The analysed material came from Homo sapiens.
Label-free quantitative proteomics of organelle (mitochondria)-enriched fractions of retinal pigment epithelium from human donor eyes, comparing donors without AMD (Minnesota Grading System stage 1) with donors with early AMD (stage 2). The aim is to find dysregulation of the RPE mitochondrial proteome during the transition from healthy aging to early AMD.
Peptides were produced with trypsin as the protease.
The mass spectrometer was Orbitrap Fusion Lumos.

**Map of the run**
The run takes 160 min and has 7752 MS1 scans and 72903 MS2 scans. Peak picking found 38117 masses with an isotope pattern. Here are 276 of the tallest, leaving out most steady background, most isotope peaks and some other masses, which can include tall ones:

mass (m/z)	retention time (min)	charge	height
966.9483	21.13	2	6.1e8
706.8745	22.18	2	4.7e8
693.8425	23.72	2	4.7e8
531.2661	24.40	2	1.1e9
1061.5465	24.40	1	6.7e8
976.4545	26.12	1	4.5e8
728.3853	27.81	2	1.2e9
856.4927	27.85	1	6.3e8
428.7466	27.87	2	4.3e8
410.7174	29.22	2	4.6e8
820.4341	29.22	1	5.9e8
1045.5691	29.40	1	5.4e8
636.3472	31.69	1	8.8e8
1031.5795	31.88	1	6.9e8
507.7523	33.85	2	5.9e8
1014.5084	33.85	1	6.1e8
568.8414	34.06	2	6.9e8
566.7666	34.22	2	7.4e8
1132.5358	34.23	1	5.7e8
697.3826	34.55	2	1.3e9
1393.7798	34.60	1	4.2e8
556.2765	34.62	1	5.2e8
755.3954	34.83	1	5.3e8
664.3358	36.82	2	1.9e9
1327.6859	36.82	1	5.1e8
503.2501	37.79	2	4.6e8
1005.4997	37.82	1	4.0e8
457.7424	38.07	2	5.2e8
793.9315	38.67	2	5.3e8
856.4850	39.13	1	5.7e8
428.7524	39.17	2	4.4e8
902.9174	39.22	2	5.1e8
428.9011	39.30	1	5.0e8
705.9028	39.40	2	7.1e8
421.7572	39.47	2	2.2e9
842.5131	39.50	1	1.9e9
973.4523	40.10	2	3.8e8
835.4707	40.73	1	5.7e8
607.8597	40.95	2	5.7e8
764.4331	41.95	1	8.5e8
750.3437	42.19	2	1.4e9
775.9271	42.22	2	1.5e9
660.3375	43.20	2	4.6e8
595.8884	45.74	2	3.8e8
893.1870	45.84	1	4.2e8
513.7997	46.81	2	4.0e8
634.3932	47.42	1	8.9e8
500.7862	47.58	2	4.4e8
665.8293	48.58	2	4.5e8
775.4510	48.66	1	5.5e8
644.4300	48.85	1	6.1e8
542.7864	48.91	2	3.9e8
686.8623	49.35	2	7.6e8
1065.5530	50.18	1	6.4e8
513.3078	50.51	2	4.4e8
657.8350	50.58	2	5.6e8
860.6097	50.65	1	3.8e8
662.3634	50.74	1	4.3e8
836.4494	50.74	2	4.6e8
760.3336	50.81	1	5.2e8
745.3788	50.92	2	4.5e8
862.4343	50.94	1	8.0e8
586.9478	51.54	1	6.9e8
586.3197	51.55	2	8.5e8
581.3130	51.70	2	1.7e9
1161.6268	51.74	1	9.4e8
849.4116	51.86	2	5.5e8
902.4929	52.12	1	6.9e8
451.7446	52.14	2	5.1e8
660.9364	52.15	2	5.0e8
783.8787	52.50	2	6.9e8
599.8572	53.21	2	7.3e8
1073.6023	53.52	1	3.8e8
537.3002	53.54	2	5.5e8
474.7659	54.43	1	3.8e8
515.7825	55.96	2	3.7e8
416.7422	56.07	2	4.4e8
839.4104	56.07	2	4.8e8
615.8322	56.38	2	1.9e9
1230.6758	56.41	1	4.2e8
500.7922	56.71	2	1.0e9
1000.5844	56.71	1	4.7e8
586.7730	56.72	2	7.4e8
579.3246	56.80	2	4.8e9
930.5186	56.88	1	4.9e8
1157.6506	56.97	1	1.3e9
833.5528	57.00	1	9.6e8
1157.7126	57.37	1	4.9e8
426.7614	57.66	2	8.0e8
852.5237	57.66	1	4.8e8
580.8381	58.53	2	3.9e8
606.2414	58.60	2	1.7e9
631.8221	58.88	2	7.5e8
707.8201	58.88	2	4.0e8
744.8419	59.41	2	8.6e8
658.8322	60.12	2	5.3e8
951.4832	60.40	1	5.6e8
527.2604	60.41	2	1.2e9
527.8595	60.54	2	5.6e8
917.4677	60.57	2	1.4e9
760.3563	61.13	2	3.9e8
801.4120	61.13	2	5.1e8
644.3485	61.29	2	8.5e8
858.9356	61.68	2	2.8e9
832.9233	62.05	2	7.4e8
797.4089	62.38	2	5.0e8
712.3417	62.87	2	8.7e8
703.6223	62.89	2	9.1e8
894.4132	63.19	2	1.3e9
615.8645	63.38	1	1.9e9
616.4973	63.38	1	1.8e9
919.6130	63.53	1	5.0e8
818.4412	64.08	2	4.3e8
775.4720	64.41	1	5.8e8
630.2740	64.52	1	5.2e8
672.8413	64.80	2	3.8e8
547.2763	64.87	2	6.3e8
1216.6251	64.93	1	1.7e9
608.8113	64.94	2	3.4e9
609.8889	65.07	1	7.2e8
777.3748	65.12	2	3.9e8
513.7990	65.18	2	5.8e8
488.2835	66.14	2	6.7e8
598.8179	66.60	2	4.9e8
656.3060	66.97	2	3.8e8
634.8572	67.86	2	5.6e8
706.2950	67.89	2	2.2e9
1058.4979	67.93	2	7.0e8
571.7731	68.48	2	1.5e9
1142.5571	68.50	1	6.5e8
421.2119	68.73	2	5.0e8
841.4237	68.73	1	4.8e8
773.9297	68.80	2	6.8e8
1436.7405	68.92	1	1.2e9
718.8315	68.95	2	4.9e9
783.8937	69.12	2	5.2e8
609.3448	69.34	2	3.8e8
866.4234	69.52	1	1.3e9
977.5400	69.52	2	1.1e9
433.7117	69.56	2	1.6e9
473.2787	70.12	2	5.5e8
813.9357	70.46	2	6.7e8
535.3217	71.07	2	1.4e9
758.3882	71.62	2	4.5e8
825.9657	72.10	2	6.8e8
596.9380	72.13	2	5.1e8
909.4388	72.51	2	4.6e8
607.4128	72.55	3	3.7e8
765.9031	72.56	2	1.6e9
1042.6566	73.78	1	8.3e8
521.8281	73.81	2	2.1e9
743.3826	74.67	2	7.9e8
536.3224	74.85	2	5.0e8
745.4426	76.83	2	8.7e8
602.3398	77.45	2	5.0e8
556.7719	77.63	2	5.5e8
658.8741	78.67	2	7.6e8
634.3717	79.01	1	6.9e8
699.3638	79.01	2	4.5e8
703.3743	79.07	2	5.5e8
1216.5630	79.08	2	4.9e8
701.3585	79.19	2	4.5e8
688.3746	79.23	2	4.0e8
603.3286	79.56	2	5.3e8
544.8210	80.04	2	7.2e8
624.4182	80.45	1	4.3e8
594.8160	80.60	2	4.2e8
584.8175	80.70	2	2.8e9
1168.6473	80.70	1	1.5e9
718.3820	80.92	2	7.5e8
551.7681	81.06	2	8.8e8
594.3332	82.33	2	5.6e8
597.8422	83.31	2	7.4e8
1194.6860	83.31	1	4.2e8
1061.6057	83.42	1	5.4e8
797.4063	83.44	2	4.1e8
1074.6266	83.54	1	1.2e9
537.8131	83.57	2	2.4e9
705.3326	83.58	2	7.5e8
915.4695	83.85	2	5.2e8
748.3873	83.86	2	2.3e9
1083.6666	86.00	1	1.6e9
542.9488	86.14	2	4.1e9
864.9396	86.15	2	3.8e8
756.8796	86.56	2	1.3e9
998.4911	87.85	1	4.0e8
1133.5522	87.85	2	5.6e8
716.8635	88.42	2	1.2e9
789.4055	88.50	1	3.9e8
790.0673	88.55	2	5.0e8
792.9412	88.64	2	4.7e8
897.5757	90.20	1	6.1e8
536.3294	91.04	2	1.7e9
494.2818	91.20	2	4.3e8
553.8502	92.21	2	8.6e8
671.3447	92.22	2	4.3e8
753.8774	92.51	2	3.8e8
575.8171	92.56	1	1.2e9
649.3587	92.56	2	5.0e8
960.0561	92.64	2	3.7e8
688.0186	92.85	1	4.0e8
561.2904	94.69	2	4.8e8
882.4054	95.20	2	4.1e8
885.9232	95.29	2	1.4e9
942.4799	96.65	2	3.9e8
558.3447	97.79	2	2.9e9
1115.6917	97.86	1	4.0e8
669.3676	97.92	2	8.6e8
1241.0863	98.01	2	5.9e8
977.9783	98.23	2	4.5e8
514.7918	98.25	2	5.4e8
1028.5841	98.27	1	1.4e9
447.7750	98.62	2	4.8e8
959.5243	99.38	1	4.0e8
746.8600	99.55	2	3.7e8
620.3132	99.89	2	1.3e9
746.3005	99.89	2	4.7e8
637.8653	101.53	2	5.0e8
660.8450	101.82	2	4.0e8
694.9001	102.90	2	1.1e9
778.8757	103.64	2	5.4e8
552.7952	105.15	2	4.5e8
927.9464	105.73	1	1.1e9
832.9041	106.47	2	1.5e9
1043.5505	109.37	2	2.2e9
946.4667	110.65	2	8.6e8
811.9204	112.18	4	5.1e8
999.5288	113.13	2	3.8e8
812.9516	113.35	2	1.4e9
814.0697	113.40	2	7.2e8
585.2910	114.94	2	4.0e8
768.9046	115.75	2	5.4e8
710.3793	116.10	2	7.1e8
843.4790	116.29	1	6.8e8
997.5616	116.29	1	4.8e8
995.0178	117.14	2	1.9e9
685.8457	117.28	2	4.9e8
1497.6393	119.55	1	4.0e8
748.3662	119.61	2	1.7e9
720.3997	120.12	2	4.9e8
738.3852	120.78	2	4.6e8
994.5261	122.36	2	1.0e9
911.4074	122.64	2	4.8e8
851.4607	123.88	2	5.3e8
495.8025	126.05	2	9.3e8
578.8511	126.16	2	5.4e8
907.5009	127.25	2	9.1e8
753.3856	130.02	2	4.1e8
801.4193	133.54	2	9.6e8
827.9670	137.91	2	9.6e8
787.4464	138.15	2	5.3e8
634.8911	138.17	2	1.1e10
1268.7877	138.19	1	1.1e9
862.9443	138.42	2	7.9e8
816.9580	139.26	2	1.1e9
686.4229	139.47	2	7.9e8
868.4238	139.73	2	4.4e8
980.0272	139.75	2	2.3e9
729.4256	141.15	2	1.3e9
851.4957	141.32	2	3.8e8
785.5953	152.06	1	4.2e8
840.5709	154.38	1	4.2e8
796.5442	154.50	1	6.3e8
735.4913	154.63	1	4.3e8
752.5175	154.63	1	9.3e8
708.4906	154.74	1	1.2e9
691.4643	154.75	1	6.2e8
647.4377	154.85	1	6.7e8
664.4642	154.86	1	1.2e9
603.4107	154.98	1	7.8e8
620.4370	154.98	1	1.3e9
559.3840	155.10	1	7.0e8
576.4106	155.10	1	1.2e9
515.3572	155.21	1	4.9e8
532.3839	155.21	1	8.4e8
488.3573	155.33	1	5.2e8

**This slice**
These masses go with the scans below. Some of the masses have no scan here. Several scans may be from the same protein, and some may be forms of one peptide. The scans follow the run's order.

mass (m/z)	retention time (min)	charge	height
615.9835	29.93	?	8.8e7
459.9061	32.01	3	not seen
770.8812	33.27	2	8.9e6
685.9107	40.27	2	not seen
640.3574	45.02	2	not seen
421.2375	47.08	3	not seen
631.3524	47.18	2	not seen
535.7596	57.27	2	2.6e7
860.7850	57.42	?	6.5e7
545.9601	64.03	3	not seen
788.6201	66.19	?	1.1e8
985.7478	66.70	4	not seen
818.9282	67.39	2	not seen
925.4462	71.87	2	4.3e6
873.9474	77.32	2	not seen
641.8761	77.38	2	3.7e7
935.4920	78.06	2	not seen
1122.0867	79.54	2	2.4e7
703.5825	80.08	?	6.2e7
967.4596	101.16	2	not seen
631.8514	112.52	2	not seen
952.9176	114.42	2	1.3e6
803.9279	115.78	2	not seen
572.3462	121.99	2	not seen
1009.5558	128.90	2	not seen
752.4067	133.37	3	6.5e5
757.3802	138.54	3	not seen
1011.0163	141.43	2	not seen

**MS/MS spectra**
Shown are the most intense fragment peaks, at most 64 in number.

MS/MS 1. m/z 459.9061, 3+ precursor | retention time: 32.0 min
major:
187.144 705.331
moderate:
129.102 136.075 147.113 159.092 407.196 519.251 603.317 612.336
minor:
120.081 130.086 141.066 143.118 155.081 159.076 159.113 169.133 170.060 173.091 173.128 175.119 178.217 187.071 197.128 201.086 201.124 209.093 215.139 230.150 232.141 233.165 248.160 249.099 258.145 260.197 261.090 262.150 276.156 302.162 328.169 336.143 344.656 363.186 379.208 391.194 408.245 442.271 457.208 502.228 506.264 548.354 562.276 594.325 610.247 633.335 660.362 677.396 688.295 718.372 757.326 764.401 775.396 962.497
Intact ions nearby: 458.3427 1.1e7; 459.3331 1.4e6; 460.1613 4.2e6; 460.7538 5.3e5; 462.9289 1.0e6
Assignment: GETKPVYPVMEK 0.99
Peaks accounted for: 129.102 y1-H2O; 130.086 y1-NH3; 136.075 immonium Y; 147.113 y1; 159.076 a2; 187.071 b2; 258.145 y2-H2O; 276.156 y2; 302.162 y5(2+); 328.169 int. PVM; 407.196 y3; 457.208 int. PVME; 506.264 y4; 594.325 b6-H2O; 603.317 y5; 612.336 b6; 775.396 b7; 962.497 y8

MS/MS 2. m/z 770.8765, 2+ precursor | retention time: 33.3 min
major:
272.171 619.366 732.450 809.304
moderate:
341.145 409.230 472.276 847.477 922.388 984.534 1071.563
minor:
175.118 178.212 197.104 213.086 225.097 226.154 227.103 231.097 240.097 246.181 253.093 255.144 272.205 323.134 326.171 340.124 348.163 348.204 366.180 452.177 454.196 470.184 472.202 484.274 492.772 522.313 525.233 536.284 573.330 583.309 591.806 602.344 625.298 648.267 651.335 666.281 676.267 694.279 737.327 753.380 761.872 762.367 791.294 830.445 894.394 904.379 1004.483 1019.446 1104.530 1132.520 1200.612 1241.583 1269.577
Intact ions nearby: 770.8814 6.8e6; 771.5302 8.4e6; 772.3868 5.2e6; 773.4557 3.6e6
Assignment: (-17.03)-QQTESHDLPLHPR 0.99
Peaks accounted for: 175.118 y1; 197.104 int. SH-CO; 213.086 int. TE-H2O; 225.097 int. SH; 231.097 int. TE; 240.097 b2; 253.093 int. HD; 255.144 y2-NH3; 272.171 y2; 323.134 b3-H2O; 326.171 int. DLP; 340.124 int. SHD; 341.145 b3; 348.204 int. PLH; 409.230 y3; 452.177 b4-H2O; 470.184 b4; 492.772 y8(2+); 522.313 y4; 536.284 y9(2+); 591.806 y10-H2O(2+); 602.344 y5-NH3; 619.366 y5; 651.335 y11(2+); 666.281 a6; 676.267 b6-H2O; 694.279 b6; 732.450 y6; 761.872 p-H2O(2+); 762.367 p-NH3(2+); 791.294 b7-H2O; 809.304 b7; 830.445 y7-NH3; 847.477 y7; 894.394 a8; 904.379 b8-H2O; 922.388 b8; 984.534 y8; 1019.446 b9; 1071.563 y9; 1104.530 a10; 1132.520 b10; 1200.612 y10; 1241.583 a11; 1269.577 b11

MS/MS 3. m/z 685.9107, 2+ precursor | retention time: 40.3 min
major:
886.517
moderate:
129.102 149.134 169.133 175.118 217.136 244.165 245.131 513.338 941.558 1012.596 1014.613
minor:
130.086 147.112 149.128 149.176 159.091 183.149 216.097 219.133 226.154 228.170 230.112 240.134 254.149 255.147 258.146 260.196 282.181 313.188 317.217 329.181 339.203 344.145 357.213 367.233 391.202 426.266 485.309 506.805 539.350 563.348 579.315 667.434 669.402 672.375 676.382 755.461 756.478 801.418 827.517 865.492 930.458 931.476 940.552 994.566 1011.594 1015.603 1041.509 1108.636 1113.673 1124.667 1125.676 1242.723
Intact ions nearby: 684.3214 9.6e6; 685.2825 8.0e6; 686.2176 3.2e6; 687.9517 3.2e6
Assignment: KEVKPLGLTVMR 0.99
Peaks accounted for: 175.118 y1; 240.134 b2-H2O; 258.146 b2; 339.203 b3-H2O; 357.213 b3; 485.309 b4; 676.382 y6; 886.517 y8; 1014.613 y9; 1113.673 y10; 1242.723 y11

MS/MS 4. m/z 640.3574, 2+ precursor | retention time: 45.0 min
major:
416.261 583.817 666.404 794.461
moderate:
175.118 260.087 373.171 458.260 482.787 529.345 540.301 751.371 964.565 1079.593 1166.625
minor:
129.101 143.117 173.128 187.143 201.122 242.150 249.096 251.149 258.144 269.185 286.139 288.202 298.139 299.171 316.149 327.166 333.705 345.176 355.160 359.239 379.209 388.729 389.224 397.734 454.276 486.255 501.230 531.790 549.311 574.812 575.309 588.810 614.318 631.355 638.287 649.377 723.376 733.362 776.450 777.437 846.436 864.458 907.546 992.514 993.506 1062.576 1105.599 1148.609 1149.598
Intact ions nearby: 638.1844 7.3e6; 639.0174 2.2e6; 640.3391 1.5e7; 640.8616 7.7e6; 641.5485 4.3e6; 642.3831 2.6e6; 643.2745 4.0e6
Assignment: ISDGIQHLGALR 0.99
Peaks accounted for: 173.128 a2; 175.118 y1; 201.122 b2; 242.150 int. IQ; 251.149 int. HL; 260.087 int. SDG; 286.139 int. DGI; 288.202 y2; 298.139 b3-H2O; 299.171 int. GIQ; 316.149 b3; 333.705 y6(2+); 345.176 a4; 355.160 b4-H2O; 359.239 y3; 373.171 b4; 379.209 int. IQH; 389.224 y7-NH3(2+); 397.734 y7(2+); 416.261 y4; 454.276 y8(2+); 458.260 a5; 482.787 y9(2+); 486.255 b5; 529.345 y5; 531.790 y10-NH3(2+); 540.301 y10(2+); 574.812 y11-H2O(2+); 575.309 y11-NH3(2+); 583.817 y11(2+); 614.318 b6; 631.355 p-H2O(2+); 649.377 y6-NH3; 666.404 y6; 723.376 a7; 733.362 b7-H2O; 751.371 b7; 777.437 y7-NH3; 794.461 y7; 864.458 b8; 907.546 y8; 964.565 y9; 992.514 b10; 1062.576 y10-NH3; 1079.593 y10; 1105.599 b11; 1148.609 y11-H2O; 1149.598 y11-NH3; 1166.625 y11

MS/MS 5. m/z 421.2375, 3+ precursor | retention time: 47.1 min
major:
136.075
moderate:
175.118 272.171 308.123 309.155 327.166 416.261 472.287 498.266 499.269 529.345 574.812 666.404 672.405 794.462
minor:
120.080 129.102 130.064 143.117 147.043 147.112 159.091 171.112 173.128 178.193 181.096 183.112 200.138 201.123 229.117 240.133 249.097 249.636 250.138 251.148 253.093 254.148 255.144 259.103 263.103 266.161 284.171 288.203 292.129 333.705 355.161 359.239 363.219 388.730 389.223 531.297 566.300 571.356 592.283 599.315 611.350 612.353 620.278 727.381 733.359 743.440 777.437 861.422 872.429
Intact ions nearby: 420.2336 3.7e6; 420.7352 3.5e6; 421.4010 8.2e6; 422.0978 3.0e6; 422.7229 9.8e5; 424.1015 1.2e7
Against scan 4, the neutral mass is about 18.01 Da lighter. Recurring here: that scan's y1, y2, y3, y4, y5, y6, y6(2+) and y7. Moved by the same mass, divided by the ion's charge: that scan's b4 to 355.161, b7 to 733.359, y10(2+) to 531.297, y11(2+) to 574.812.
Assignment: ISD(-18.01)GIQHLGALR 0.85 or something unlisted 0.15
Peaks accounted for: 173.128 a2; 175.118 y1; 183.112 b2-H2O; 201.123 b2; 288.203 y2; 327.166 a4; 333.705 y6(2+); 355.161 b4; 359.239 y3; 389.223 y7-NH3(2+); 416.261 y4; 529.345 y5; 531.297 y10(2+); 566.300 y11-NH3(2+); 574.812 y11(2+); 666.404 y6; 733.359 b7; 777.437 y7-NH3; 794.462 y7

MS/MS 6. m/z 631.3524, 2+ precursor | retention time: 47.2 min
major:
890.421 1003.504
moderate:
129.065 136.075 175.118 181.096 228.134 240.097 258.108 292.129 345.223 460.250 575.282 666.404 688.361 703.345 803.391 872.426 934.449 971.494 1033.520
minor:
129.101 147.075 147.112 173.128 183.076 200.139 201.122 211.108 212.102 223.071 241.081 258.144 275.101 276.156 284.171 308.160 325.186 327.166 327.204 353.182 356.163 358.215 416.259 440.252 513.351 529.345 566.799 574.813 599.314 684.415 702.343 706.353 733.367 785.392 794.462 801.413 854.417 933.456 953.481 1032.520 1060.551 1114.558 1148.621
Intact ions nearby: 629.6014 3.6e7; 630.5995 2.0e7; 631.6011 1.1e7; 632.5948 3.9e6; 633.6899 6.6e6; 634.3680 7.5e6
Assignment: ISD(-18.01)GIQHLGALR 0.35 or something unlisted 0.65
Peaks accounted for: 173.128 a2; 175.118 y1; 201.122 b2; 325.186 y6-NH3(2+); 416.259 y4; 529.345 y5; 574.813 y11(2+); 666.404 y6; 733.367 b7; 794.462 y7; 1148.621 y11

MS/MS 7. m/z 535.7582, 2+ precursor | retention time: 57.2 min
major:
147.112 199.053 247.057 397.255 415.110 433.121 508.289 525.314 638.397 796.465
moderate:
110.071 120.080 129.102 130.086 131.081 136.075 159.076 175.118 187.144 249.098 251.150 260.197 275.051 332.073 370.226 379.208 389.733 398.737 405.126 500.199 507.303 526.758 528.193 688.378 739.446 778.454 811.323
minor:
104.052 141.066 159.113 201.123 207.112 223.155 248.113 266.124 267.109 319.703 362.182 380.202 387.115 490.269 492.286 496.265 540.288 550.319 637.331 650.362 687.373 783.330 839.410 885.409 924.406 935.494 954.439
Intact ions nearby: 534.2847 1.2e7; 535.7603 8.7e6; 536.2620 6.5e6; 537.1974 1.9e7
Assignment: C(+39.99)MGTIQHLK 0.75 or something unlisted 0.25
Peaks accounted for: 104.052 immonium M; 110.071 immonium H; 129.102 y1-H2O; 130.086 y1-NH3; 131.081 int. GT-CO; 141.066 int. GT-H2O; 147.112 y1; 159.076 int. GT; 223.155 int. HL-CO; 247.057 a2; 251.150 int. HL; 260.197 y2; 266.124 int. QH; 275.051 b2; 319.703 y5(2+); 332.073 b3; 370.226 y6(2+); 379.208 int. IQH; 389.733 y7-H2O(2+); 397.255 y3; 398.737 y7(2+); 405.126 a4; 415.110 b4-H2O; 433.121 b4; 507.303 y4-H2O; 508.289 y4-NH3; 525.314 y4; 526.758 p-H2O(2+); 528.193 b5-H2O; 638.397 y5; 739.446 y6; 778.454 y7-H2O; 783.330 a7; 796.465 y7; 811.323 b7; 924.406 b8

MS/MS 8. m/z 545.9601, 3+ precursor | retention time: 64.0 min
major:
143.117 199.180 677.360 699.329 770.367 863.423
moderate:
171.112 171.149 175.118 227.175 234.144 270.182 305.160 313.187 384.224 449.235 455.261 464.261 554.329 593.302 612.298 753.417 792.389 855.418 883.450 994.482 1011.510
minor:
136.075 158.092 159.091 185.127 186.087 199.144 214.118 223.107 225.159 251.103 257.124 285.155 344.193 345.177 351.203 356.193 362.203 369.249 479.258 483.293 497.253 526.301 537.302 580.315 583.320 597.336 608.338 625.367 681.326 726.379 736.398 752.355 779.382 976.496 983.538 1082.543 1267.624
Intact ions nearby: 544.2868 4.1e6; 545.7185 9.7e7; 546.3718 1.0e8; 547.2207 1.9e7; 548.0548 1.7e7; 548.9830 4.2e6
Assignment: AVVVNAAQLASYSQSK 0.99
Peaks accounted for: 136.075 immonium Y; 143.117 a2; 158.092 int. NA-CO; 171.112 b2; 171.149 int. VV-CO; 185.127 int. LA; 186.087 int. NA; 199.144 int. VV; 214.118 int. VN; 223.107 int. SY-CO; 234.144 y2; 251.103 int. SY; 257.124 int. NAA; 270.182 b3; 285.155 int. VNA; 313.187 int. VVN; 344.193 y3-H2O; 345.177 y3-NH3; 356.193 int. VNAA; 362.203 y3; 369.249 b4; 384.224 int. VVNA; 449.235 y4; 483.293 b5; 497.253 y9-H2O(2+); 537.302 b6-NH3; 554.329 b6; 608.338 b7-NH3; 612.298 y5; 625.367 b7; 699.329 y6; 736.398 b8-NH3; 752.355 y7-H2O; 753.417 b8; 770.367 y7; 883.450 y8; 994.482 y9-NH3; 1011.510 y9; 1082.543 y10; 1267.624 y12

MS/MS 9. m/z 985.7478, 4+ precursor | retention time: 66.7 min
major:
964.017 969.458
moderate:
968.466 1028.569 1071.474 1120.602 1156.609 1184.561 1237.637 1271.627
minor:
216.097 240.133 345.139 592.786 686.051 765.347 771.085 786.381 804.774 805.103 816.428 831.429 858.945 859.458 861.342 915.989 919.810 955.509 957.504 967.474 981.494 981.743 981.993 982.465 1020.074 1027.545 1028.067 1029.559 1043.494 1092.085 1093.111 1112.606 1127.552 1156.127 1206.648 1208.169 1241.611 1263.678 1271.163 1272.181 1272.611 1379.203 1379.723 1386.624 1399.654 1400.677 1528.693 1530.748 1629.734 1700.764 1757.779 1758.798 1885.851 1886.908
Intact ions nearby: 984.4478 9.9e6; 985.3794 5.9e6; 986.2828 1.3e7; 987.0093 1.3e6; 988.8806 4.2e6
Assignment: (+42.01)-MEEGERSPLLSQETAGQKPLSVHRPPTSGC(+57.02)LGPVPR 0.90
Peaks accounted for: 216.097 int. SQ; 345.139 int. SQE; 592.786 b10(2+); 771.085 y22(3+); 804.774 y23(3+); 805.103 y23(3+) 13C; 858.945 y16(2+); 861.342 b7; 955.509 y18-NH3(2+); 964.017 y18(2+); 981.494 p-NH3(4+); 981.743 p-NH3(4+) 13C; 981.993 p-NH3(4+) 13C2; 1028.067 y19(2+); 1028.569 y19(2+) 13C; 1071.474 b9; 1092.085 y20(2+); 1120.602 y21(2+); 1156.127 y22(2+); 1184.561 b10; 1206.648 y23(2+); 1237.637 y12; 1271.163 y24(2+); 1399.654 b12; 1528.693 b13; 1629.734 b14; 1700.764 b15; 1757.779 b16; 1885.851 b17

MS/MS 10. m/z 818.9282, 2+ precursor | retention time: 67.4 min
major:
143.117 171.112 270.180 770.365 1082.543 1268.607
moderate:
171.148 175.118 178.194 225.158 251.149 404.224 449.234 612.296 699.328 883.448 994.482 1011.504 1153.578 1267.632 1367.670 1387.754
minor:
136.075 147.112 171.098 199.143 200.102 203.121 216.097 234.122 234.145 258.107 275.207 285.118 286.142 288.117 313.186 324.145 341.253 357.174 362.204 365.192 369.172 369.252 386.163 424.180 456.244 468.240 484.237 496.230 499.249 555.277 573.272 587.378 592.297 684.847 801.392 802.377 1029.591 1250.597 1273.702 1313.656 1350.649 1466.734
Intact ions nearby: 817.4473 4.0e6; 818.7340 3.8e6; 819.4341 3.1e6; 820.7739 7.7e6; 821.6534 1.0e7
Compared with scan 8, the neutral mass is about 0.98 Da heavier. The peaks in common include that scan's y3, y4, y5, y6, y7, y8, y9 and y10. Moved by the same mass: that scan's y12 to 1268.607.
Assignment: AVVVN(+0.98)AAQLASYSQSK 0.99
Peaks accounted for: 136.075 immonium Y; 143.117 a2; 147.112 y1; 171.112 b2; 171.148 int. VV-CO; 199.143 int. VV; 200.102 int. AQ; 216.097 int. SQ; 234.145 y2; 258.107 int. N(+0.98)AA; 270.180 b3; 313.186 int. AQL; 341.253 a4; 357.174 int. VN(+0.98)AA; 362.204 y3; 369.252 b4; 386.163 int. N(+0.98)AAQ; 449.234 y4; 612.296 y5; 699.328 y6; 770.365 y7; 883.448 y8; 994.482 y9-NH3; 1011.504 y9; 1082.543 y10; 1153.578 y11; 1250.597 y12-H2O; 1268.607 y12; 1350.649 y13-NH3; 1367.670 y13; 1466.734 y14

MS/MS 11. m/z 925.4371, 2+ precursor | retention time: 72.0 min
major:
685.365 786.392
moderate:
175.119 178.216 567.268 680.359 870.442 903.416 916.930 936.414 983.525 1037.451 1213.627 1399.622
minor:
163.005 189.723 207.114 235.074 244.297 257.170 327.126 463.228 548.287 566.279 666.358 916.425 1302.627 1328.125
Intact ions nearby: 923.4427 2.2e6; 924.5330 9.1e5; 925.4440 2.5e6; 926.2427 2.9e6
Assignment: YDSDRTELGFTNYIR 0.99
Peaks accounted for: 175.119 y1; 548.287 y4-NH3; 666.358 y5; 685.365 y11(2+); 786.392 y13(2+); 870.442 y7; 916.425 p-H2O(2+); 916.930 p-NH3(2+); 983.525 y8; 1037.451 b9; 1213.627 y10; 1399.622 b12

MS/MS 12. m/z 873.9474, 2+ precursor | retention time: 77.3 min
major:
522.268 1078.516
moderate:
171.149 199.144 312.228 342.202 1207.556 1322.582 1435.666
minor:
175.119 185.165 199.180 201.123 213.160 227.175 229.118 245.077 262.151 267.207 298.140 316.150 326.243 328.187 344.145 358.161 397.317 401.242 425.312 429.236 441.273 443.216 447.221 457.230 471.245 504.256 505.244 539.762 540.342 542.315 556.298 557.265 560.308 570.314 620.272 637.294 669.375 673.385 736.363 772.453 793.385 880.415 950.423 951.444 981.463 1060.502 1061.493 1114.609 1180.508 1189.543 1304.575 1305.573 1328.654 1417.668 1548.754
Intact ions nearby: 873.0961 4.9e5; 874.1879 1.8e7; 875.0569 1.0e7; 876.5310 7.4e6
Assignment: VVILDEPTSGVDPYSR 0.99
Peaks accounted for: 171.149 a2; 175.119 y1; 185.165 int. VI-CO; 199.144 b2; 199.180 int. IL-CO; 213.160 int. VI; 227.175 int. IL; 229.118 int. LD; 245.077 int. DE; 262.151 y2; 312.228 b3; 326.243 int. VIL; 342.202 int. ILD; 358.161 int. LDE; 397.317 a4; 425.312 b4; 441.273 int. VILD; 471.245 int. ILDE; 504.256 y4-H2O; 505.244 y4-NH3; 522.268 y4; 539.762 y10(2+); 540.342 b5; 620.272 y5-NH3; 637.294 y5; 736.363 y6; 793.385 y7; 880.415 y8; 981.463 y9; 1060.502 y10-H2O; 1061.493 y10-NH3; 1078.516 y10; 1189.543 y11-H2O; 1207.556 y11; 1304.575 y12-H2O; 1305.573 y12-H2O 13C; 1322.582 y12; 1417.668 y13-H2O; 1435.666 y13; 1548.754 y14
Apparently also in the isolation window: LSDLLEVDKDEALTESDEHFSTK, 3+, precursor 874.42. Ions: 201.123 b2; 316.150 b3; 429.236 b4; 542.315 b5; 950.423 y8; 1180.508 y10; 1328.654 b12

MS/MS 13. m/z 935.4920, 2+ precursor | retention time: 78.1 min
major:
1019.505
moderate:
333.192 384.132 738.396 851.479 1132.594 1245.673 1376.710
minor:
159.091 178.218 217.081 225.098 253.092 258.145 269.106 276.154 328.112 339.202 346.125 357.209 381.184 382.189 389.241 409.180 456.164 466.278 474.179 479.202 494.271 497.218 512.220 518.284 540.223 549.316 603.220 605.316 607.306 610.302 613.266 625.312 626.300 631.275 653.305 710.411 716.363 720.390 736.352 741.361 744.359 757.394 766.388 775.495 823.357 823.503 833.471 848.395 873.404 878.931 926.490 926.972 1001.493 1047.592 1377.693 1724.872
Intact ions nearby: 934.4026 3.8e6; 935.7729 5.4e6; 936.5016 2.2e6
Assignment: LKDHMLIPVSMSELEK 0.99
Peaks accounted for: 217.081 int. SE; 225.098 int. DH-CO; 253.092 int. DH; 258.145 y2-H2O; 269.106 int. HM; 276.154 y2; 339.202 b3-H2O; 357.209 b3; 382.189 int. HML; 384.132 int. DHM; 389.241 y3; 466.278 a4; 494.271 b4; 497.218 int. DHML; 518.284 y4; 605.316 y5; 607.306 b5-H2O; 625.312 b5; 631.275 int. PVSMSE; 720.390 b6-H2O; 736.352 y6; 738.396 b6; 757.394 y13(2+); 833.471 b7-H2O; 851.479 b7; 926.490 p-H2O(2+); 926.972 p-NH3(2+); 1001.493 y9-H2O; 1019.505 y9; 1047.592 b9; 1132.594 y10; 1245.673 y11; 1376.710 y12

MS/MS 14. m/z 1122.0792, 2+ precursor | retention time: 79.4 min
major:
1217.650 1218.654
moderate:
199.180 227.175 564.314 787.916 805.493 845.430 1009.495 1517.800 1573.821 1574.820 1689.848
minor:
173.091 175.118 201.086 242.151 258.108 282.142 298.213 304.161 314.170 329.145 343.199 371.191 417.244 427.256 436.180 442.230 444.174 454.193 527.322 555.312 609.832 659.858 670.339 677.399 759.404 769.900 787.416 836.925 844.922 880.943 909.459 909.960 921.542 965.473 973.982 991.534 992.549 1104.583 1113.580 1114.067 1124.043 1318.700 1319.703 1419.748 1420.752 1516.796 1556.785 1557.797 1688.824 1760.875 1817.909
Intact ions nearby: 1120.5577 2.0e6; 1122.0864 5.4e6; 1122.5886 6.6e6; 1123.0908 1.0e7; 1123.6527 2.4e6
Assignment: IIAEGAN(+0.98)GPTTPEADKIFLER 0.75 or something unlisted 0.25
Peaks accounted for: 175.118 y1; 199.180 a2; 227.175 b2; 258.108 int. AEG; 298.213 b3; 304.161 y2; 314.170 int. IAE; 329.145 int. AEGA; 371.191 int. IAEG; 417.244 y3; 427.256 b4; 527.322 a6; 555.312 b6; 564.314 y4; 659.858 y11(2+); 670.339 b7; 677.399 y5; 787.416 y14(2+); 805.493 y6; 844.922 y15(2+); 1113.580 p-NH3(2+); 1217.650 y10; 1318.700 y11; 1419.748 y12; 1420.752 y12 13C; 1516.796 y13; 1556.785 y14-NH3; 1557.797 y14-NH3 13C; 1573.821 y14

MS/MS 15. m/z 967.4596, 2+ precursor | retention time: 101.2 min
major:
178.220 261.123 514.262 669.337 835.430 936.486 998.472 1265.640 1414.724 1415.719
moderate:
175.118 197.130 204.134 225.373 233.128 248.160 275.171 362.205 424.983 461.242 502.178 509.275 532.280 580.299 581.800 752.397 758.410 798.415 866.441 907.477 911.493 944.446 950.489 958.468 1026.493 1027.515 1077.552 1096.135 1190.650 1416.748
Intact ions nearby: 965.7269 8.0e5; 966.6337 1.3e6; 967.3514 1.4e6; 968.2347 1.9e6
Assignment: SDSETPYKDIFAAFNTK 0.99
Peaks accounted for: 248.160 y2; 362.205 y3; 502.178 b5-H2O; 509.275 y4; 580.299 y5; 758.410 y13(2+); 798.415 y7; 866.441 y15(2+); 911.493 y8; 958.468 p-H2O(2+); 1414.724 y12; 1415.719 y12 13C

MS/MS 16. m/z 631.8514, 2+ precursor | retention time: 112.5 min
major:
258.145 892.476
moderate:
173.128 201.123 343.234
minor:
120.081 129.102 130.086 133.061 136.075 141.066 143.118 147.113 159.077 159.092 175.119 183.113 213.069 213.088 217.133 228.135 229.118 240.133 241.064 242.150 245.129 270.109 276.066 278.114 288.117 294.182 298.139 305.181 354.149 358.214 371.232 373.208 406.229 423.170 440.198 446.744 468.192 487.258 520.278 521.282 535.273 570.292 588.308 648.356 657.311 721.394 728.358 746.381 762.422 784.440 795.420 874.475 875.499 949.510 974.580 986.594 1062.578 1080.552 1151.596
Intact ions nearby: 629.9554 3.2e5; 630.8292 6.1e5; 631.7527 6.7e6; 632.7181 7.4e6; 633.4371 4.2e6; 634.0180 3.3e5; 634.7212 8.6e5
Assignment: SLGIPFLETSAK 0.99
Peaks accounted for: 120.081 immonium F; 129.102 y1-H2O; 130.086 y1-NH3; 141.066 int. SA-H2O; 147.113 y1; 159.077 int. SA; 173.128 a2; 183.113 b2-H2O; 201.123 b2; 217.133 int. PF-CO; 240.133 b3-H2O; 245.129 int. PF; 258.145 b3; 305.181 y3; 343.234 a4; 358.214 int. IPF; 371.232 b4; 406.229 y4; 446.744 y8(2+); 487.258 int. PFLE; 535.273 y5; 648.356 y6; 795.420 y7; 892.476 y8; 1062.578 y10

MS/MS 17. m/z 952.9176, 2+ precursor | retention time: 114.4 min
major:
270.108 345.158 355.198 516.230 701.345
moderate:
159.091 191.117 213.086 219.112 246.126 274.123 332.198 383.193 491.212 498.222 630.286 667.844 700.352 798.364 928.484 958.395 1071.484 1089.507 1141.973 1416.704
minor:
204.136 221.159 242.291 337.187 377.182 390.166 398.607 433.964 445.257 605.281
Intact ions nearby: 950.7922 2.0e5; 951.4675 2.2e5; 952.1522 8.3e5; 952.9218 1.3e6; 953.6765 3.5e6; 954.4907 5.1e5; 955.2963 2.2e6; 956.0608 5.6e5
Assignment: C(+57.02)IAVGESDGSIWNPDGID 0.90
Peaks accounted for: 159.091 immonium W; 246.126 a2; 270.108 int. PDG; 274.123 b2; 345.158 b3; 383.193 int. PDGI; 498.222 y5-H2O; 516.230 y5; 630.286 b6; 958.395 b10-H2O; 1071.484 b11-H2O; 1089.507 b11

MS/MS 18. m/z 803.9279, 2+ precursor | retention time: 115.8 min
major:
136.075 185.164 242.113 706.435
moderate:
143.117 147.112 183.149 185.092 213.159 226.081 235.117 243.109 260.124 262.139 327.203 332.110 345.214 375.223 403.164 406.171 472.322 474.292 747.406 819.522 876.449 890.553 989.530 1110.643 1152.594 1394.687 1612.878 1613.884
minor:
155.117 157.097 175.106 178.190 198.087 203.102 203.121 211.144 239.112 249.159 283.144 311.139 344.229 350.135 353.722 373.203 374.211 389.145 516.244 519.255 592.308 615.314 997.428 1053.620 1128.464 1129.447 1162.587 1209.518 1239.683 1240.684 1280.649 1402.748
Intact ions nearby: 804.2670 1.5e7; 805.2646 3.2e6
Assignment: LVNQYLEC(+57.02)LVLDK 0.99
Peaks accounted for: 136.075 immonium Y; 147.112 y1; 185.164 a2; 213.159 b2; 262.139 y2; 327.203 b3; 374.211 y6(2+); 375.223 y3; 403.164 int. LEC(+57.02); 406.171 int. NQY; 474.292 y4; 516.244 int. LEC(+57.02)L; 519.255 int. NQYL; 747.406 y6; 876.449 y7; 989.530 y8; 1152.594 y9; 1280.649 y10; 1394.687 y11

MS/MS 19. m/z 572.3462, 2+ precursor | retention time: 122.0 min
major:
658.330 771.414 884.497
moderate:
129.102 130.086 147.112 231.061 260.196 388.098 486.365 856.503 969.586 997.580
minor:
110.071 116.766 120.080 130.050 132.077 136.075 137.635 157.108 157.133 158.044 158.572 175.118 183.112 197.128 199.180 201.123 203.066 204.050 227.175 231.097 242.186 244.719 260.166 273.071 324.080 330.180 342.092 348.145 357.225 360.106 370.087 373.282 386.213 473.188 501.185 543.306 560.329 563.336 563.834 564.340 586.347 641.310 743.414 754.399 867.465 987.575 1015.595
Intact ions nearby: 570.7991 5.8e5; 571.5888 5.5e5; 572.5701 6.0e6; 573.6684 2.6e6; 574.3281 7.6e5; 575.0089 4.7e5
Assignment: RSIWDLLLK 0.99
Peaks accounted for: 129.102 y1-H2O; 130.086 y1-NH3; 147.112 y1; 183.112 int. SI-H2O; 199.180 int. LL-CO; 201.123 int. SI; 227.175 int. LL; 242.186 y2-H2O; 260.196 y2; 357.225 b3; 373.282 y3; 386.213 b6(2+); 486.365 y4; 543.306 b4; 563.336 p-H2O(2+); 563.834 p-NH3(2+); 564.340 p-NH3(2+) 13C; 641.310 b5-NH3; 658.330 b5; 743.414 a6; 754.399 b6-NH3; 771.414 b6; 856.503 a7; 867.465 b7-NH3; 884.497 b7; 969.586 y8-H2O; 987.575 y8; 997.580 b8

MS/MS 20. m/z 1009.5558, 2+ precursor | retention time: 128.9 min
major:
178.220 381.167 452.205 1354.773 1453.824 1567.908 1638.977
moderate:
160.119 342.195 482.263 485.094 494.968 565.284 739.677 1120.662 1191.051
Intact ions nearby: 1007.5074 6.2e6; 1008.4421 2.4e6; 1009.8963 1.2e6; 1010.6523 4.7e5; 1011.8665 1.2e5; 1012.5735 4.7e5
Assignment: GWHALVSFLNVAHNAILR 0.90
Peaks accounted for: 381.167 b3; 452.205 b4; 565.284 b5; 1120.662 y10; 1354.773 y12; 1453.824 y13

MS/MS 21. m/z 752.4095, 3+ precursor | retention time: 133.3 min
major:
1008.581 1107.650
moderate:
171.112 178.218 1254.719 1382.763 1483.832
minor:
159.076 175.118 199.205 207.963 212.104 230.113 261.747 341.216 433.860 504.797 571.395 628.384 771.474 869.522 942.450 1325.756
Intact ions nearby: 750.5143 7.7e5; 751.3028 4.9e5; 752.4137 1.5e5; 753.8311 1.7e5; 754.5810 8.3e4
Assignment: AVIGMTAGATGAFVGT(-18.01)PAEVALIR 0.35 or something unlisted 0.65
Peaks accounted for: 159.076 int. TG; 171.112 b2; 175.118 y1; 212.104 int. TAG-H2O; 230.113 int. TAG; 341.216 b4; 504.797 y10(2+); 571.395 y5; 771.474 y7; 1008.581 y10; 1107.650 y11; 1254.719 y12; 1325.756 y13; 1382.763 y14; 1483.832 y15

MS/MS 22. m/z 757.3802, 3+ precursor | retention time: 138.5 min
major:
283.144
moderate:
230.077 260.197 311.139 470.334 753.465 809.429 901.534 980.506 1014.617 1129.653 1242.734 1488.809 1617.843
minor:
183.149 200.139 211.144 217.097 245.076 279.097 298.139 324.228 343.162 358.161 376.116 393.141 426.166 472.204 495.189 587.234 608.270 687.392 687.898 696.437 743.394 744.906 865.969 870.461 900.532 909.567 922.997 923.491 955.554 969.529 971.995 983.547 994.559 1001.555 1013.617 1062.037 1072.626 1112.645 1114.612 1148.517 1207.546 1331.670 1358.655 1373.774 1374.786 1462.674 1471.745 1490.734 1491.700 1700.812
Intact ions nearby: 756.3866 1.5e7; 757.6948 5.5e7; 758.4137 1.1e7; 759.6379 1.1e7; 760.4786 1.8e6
Assignment: FYDNIEDMIGYRPWPLIK 0.99
Peaks accounted for: 183.149 int. PL-CO; 211.144 int. PL; 230.077 int. DN; 245.076 int. ED; 260.197 y2; 279.097 int. YD; 283.144 a2; 311.139 b2; 324.228 int. PLI; 343.162 int. DNI; 358.161 int. IED; 376.116 int. EDM; 393.141 int. YDN; 426.166 b3; 470.334 y4; 472.204 int. DNIE; 687.392 y11(2+); 687.898 y11(2+) 13C; 744.906 y12(2+); 753.465 y6; 809.429 y13(2+); 865.969 y14(2+); 909.567 y7; 922.997 y15(2+); 923.491 y15(2+) 13C; 971.995 y16-NH3(2+); 980.506 y16(2+); 1062.037 y17(2+); 1072.626 y8; 1129.653 y9; 1242.734 y10; 1373.774 y11; 1374.786 y11 13C; 1488.809 y12; 1617.843 y13

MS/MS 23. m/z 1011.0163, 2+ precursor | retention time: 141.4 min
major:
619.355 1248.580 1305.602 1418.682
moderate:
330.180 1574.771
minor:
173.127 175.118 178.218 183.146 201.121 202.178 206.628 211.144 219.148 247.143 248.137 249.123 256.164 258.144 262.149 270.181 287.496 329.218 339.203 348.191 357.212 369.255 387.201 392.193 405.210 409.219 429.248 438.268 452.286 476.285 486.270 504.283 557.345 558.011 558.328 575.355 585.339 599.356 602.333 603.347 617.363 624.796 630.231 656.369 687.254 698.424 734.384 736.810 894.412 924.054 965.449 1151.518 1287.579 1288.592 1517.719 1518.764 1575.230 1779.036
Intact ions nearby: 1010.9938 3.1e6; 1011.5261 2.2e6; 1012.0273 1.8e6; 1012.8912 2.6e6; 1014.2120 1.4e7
Assignment: VFTVGVLGPWAC(+57.02)DPIFSR 0.99
Peaks accounted for: 173.127 int. TV-CO; 175.118 y1; 201.121 int. TV; 211.144 int. PI; 219.148 a2; 247.143 b2; 249.123 int. FT; 256.164 int. VGV; 258.144 int. TVG; 262.149 y2; 270.181 int. GVL; 330.180 b3-H2O; 348.191 b3; 357.212 int. TVGV; 392.193 y3-NH3; 405.210 int. FTVG; 409.219 y3; 429.248 b4-H2O; 476.285 a5; 486.270 b5-H2O; 504.283 b5; 575.355 a6; 585.339 b6-H2O; 602.333 y5-NH3; 603.347 b6; 619.355 y5; 624.796 y10(2+); 630.231 int. PWAC(+57.02)D; 698.424 b7-H2O; 734.384 y6; 894.412 y7; 965.449 y8; 1151.518 y9; 1248.580 y10; 1287.579 y11-H2O; 1288.592 y11-NH3; 1305.602 y11; 1418.682 y12; 1574.771 y14

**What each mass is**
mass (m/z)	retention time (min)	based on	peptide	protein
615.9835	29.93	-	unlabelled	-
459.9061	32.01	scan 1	GETKPVYPVMEK	SLC6A13
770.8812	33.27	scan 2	(-17.03)-QQTESHDLPLHPR	ABCA4
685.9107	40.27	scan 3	KEVKPLGLTVMR	PHYH
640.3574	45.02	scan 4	ISDGIQHLGALR	SLC6A13
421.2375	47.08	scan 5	ISD(-18.01)GIQHLGALR	SLC6A13
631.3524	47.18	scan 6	ISD(-18.01)GIQHLGALR (only a guess)	SLC6A13, if the peptide is right
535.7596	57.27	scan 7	C(+39.99)MGTIQHLK (uncertain)	ABCA4, if the peptide is right
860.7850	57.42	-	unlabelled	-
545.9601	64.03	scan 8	AVVVNAAQLASYSQSK	SLC25A11
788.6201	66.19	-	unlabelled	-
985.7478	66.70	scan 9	(+42.01)-MEEGERSPLLSQETAGQKPLSVHRPPTSGC(+57.02)LGPVPR	TSPAN10
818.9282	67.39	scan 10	AVVVN(+0.98)AAQLASYSQSK	SLC25A11
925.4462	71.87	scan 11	YDSDRTELGFTNYIR	PDIA5
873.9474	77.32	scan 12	VVILDEPTSGVDPYSR	ABCA4
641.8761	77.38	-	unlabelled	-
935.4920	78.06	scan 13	LKDHMLIPVSMSELEK	DDAH1
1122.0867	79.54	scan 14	IIAEGAN(+0.98)GPTTPEADKIFLER (uncertain)	GLUD1 (or a close relative), if the peptide is right
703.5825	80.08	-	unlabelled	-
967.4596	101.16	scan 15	SDSETPYKDIFAAFNTK	COX18
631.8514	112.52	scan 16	SLGIPFLETSAK	RAB1A (or a close relative)
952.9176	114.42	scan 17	C(+57.02)IAVGESDGSIWNPDGID	GLUD1 (or a close relative)
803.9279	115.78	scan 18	LVNQYLEC(+57.02)LVLDK	ABCA4
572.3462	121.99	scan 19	RSIWDLLLK	ABCA4
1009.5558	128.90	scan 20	GWHALVSFLNVAHNAILR	ABCA4
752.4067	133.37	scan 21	AVIGMTAGATGAFVGT(-18.01)PAEVALIR (only a guess)	SLC25A11, if the peptide is right
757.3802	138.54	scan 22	FYDNIEDMIGYRPWPLIK	SLC6A13
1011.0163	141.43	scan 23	VFTVGVLGPWAC(+57.02)DPIFSR	GUCY2D

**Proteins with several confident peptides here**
- Scans 1, 4, 5 and 22: 3 peptides of Sodium- and chloride-dependent GABA transporter 2 (SLC6A13, Q9NSD5). These scans cover residues 12-23, 194-205 and 476-493 of its 602 residues. Scan 6 may belong here too.
- Scans 2, 12, 18, 19 and 20: 5 peptides of Retinal-specific phospholipid-transporting ATPase ABCA4 (ABCA4, P78363). These scans cover residues 512-524, 1082-1106, 1623-1640 and 2251-2263 of its 2273 residues. Scan 7 may belong here too.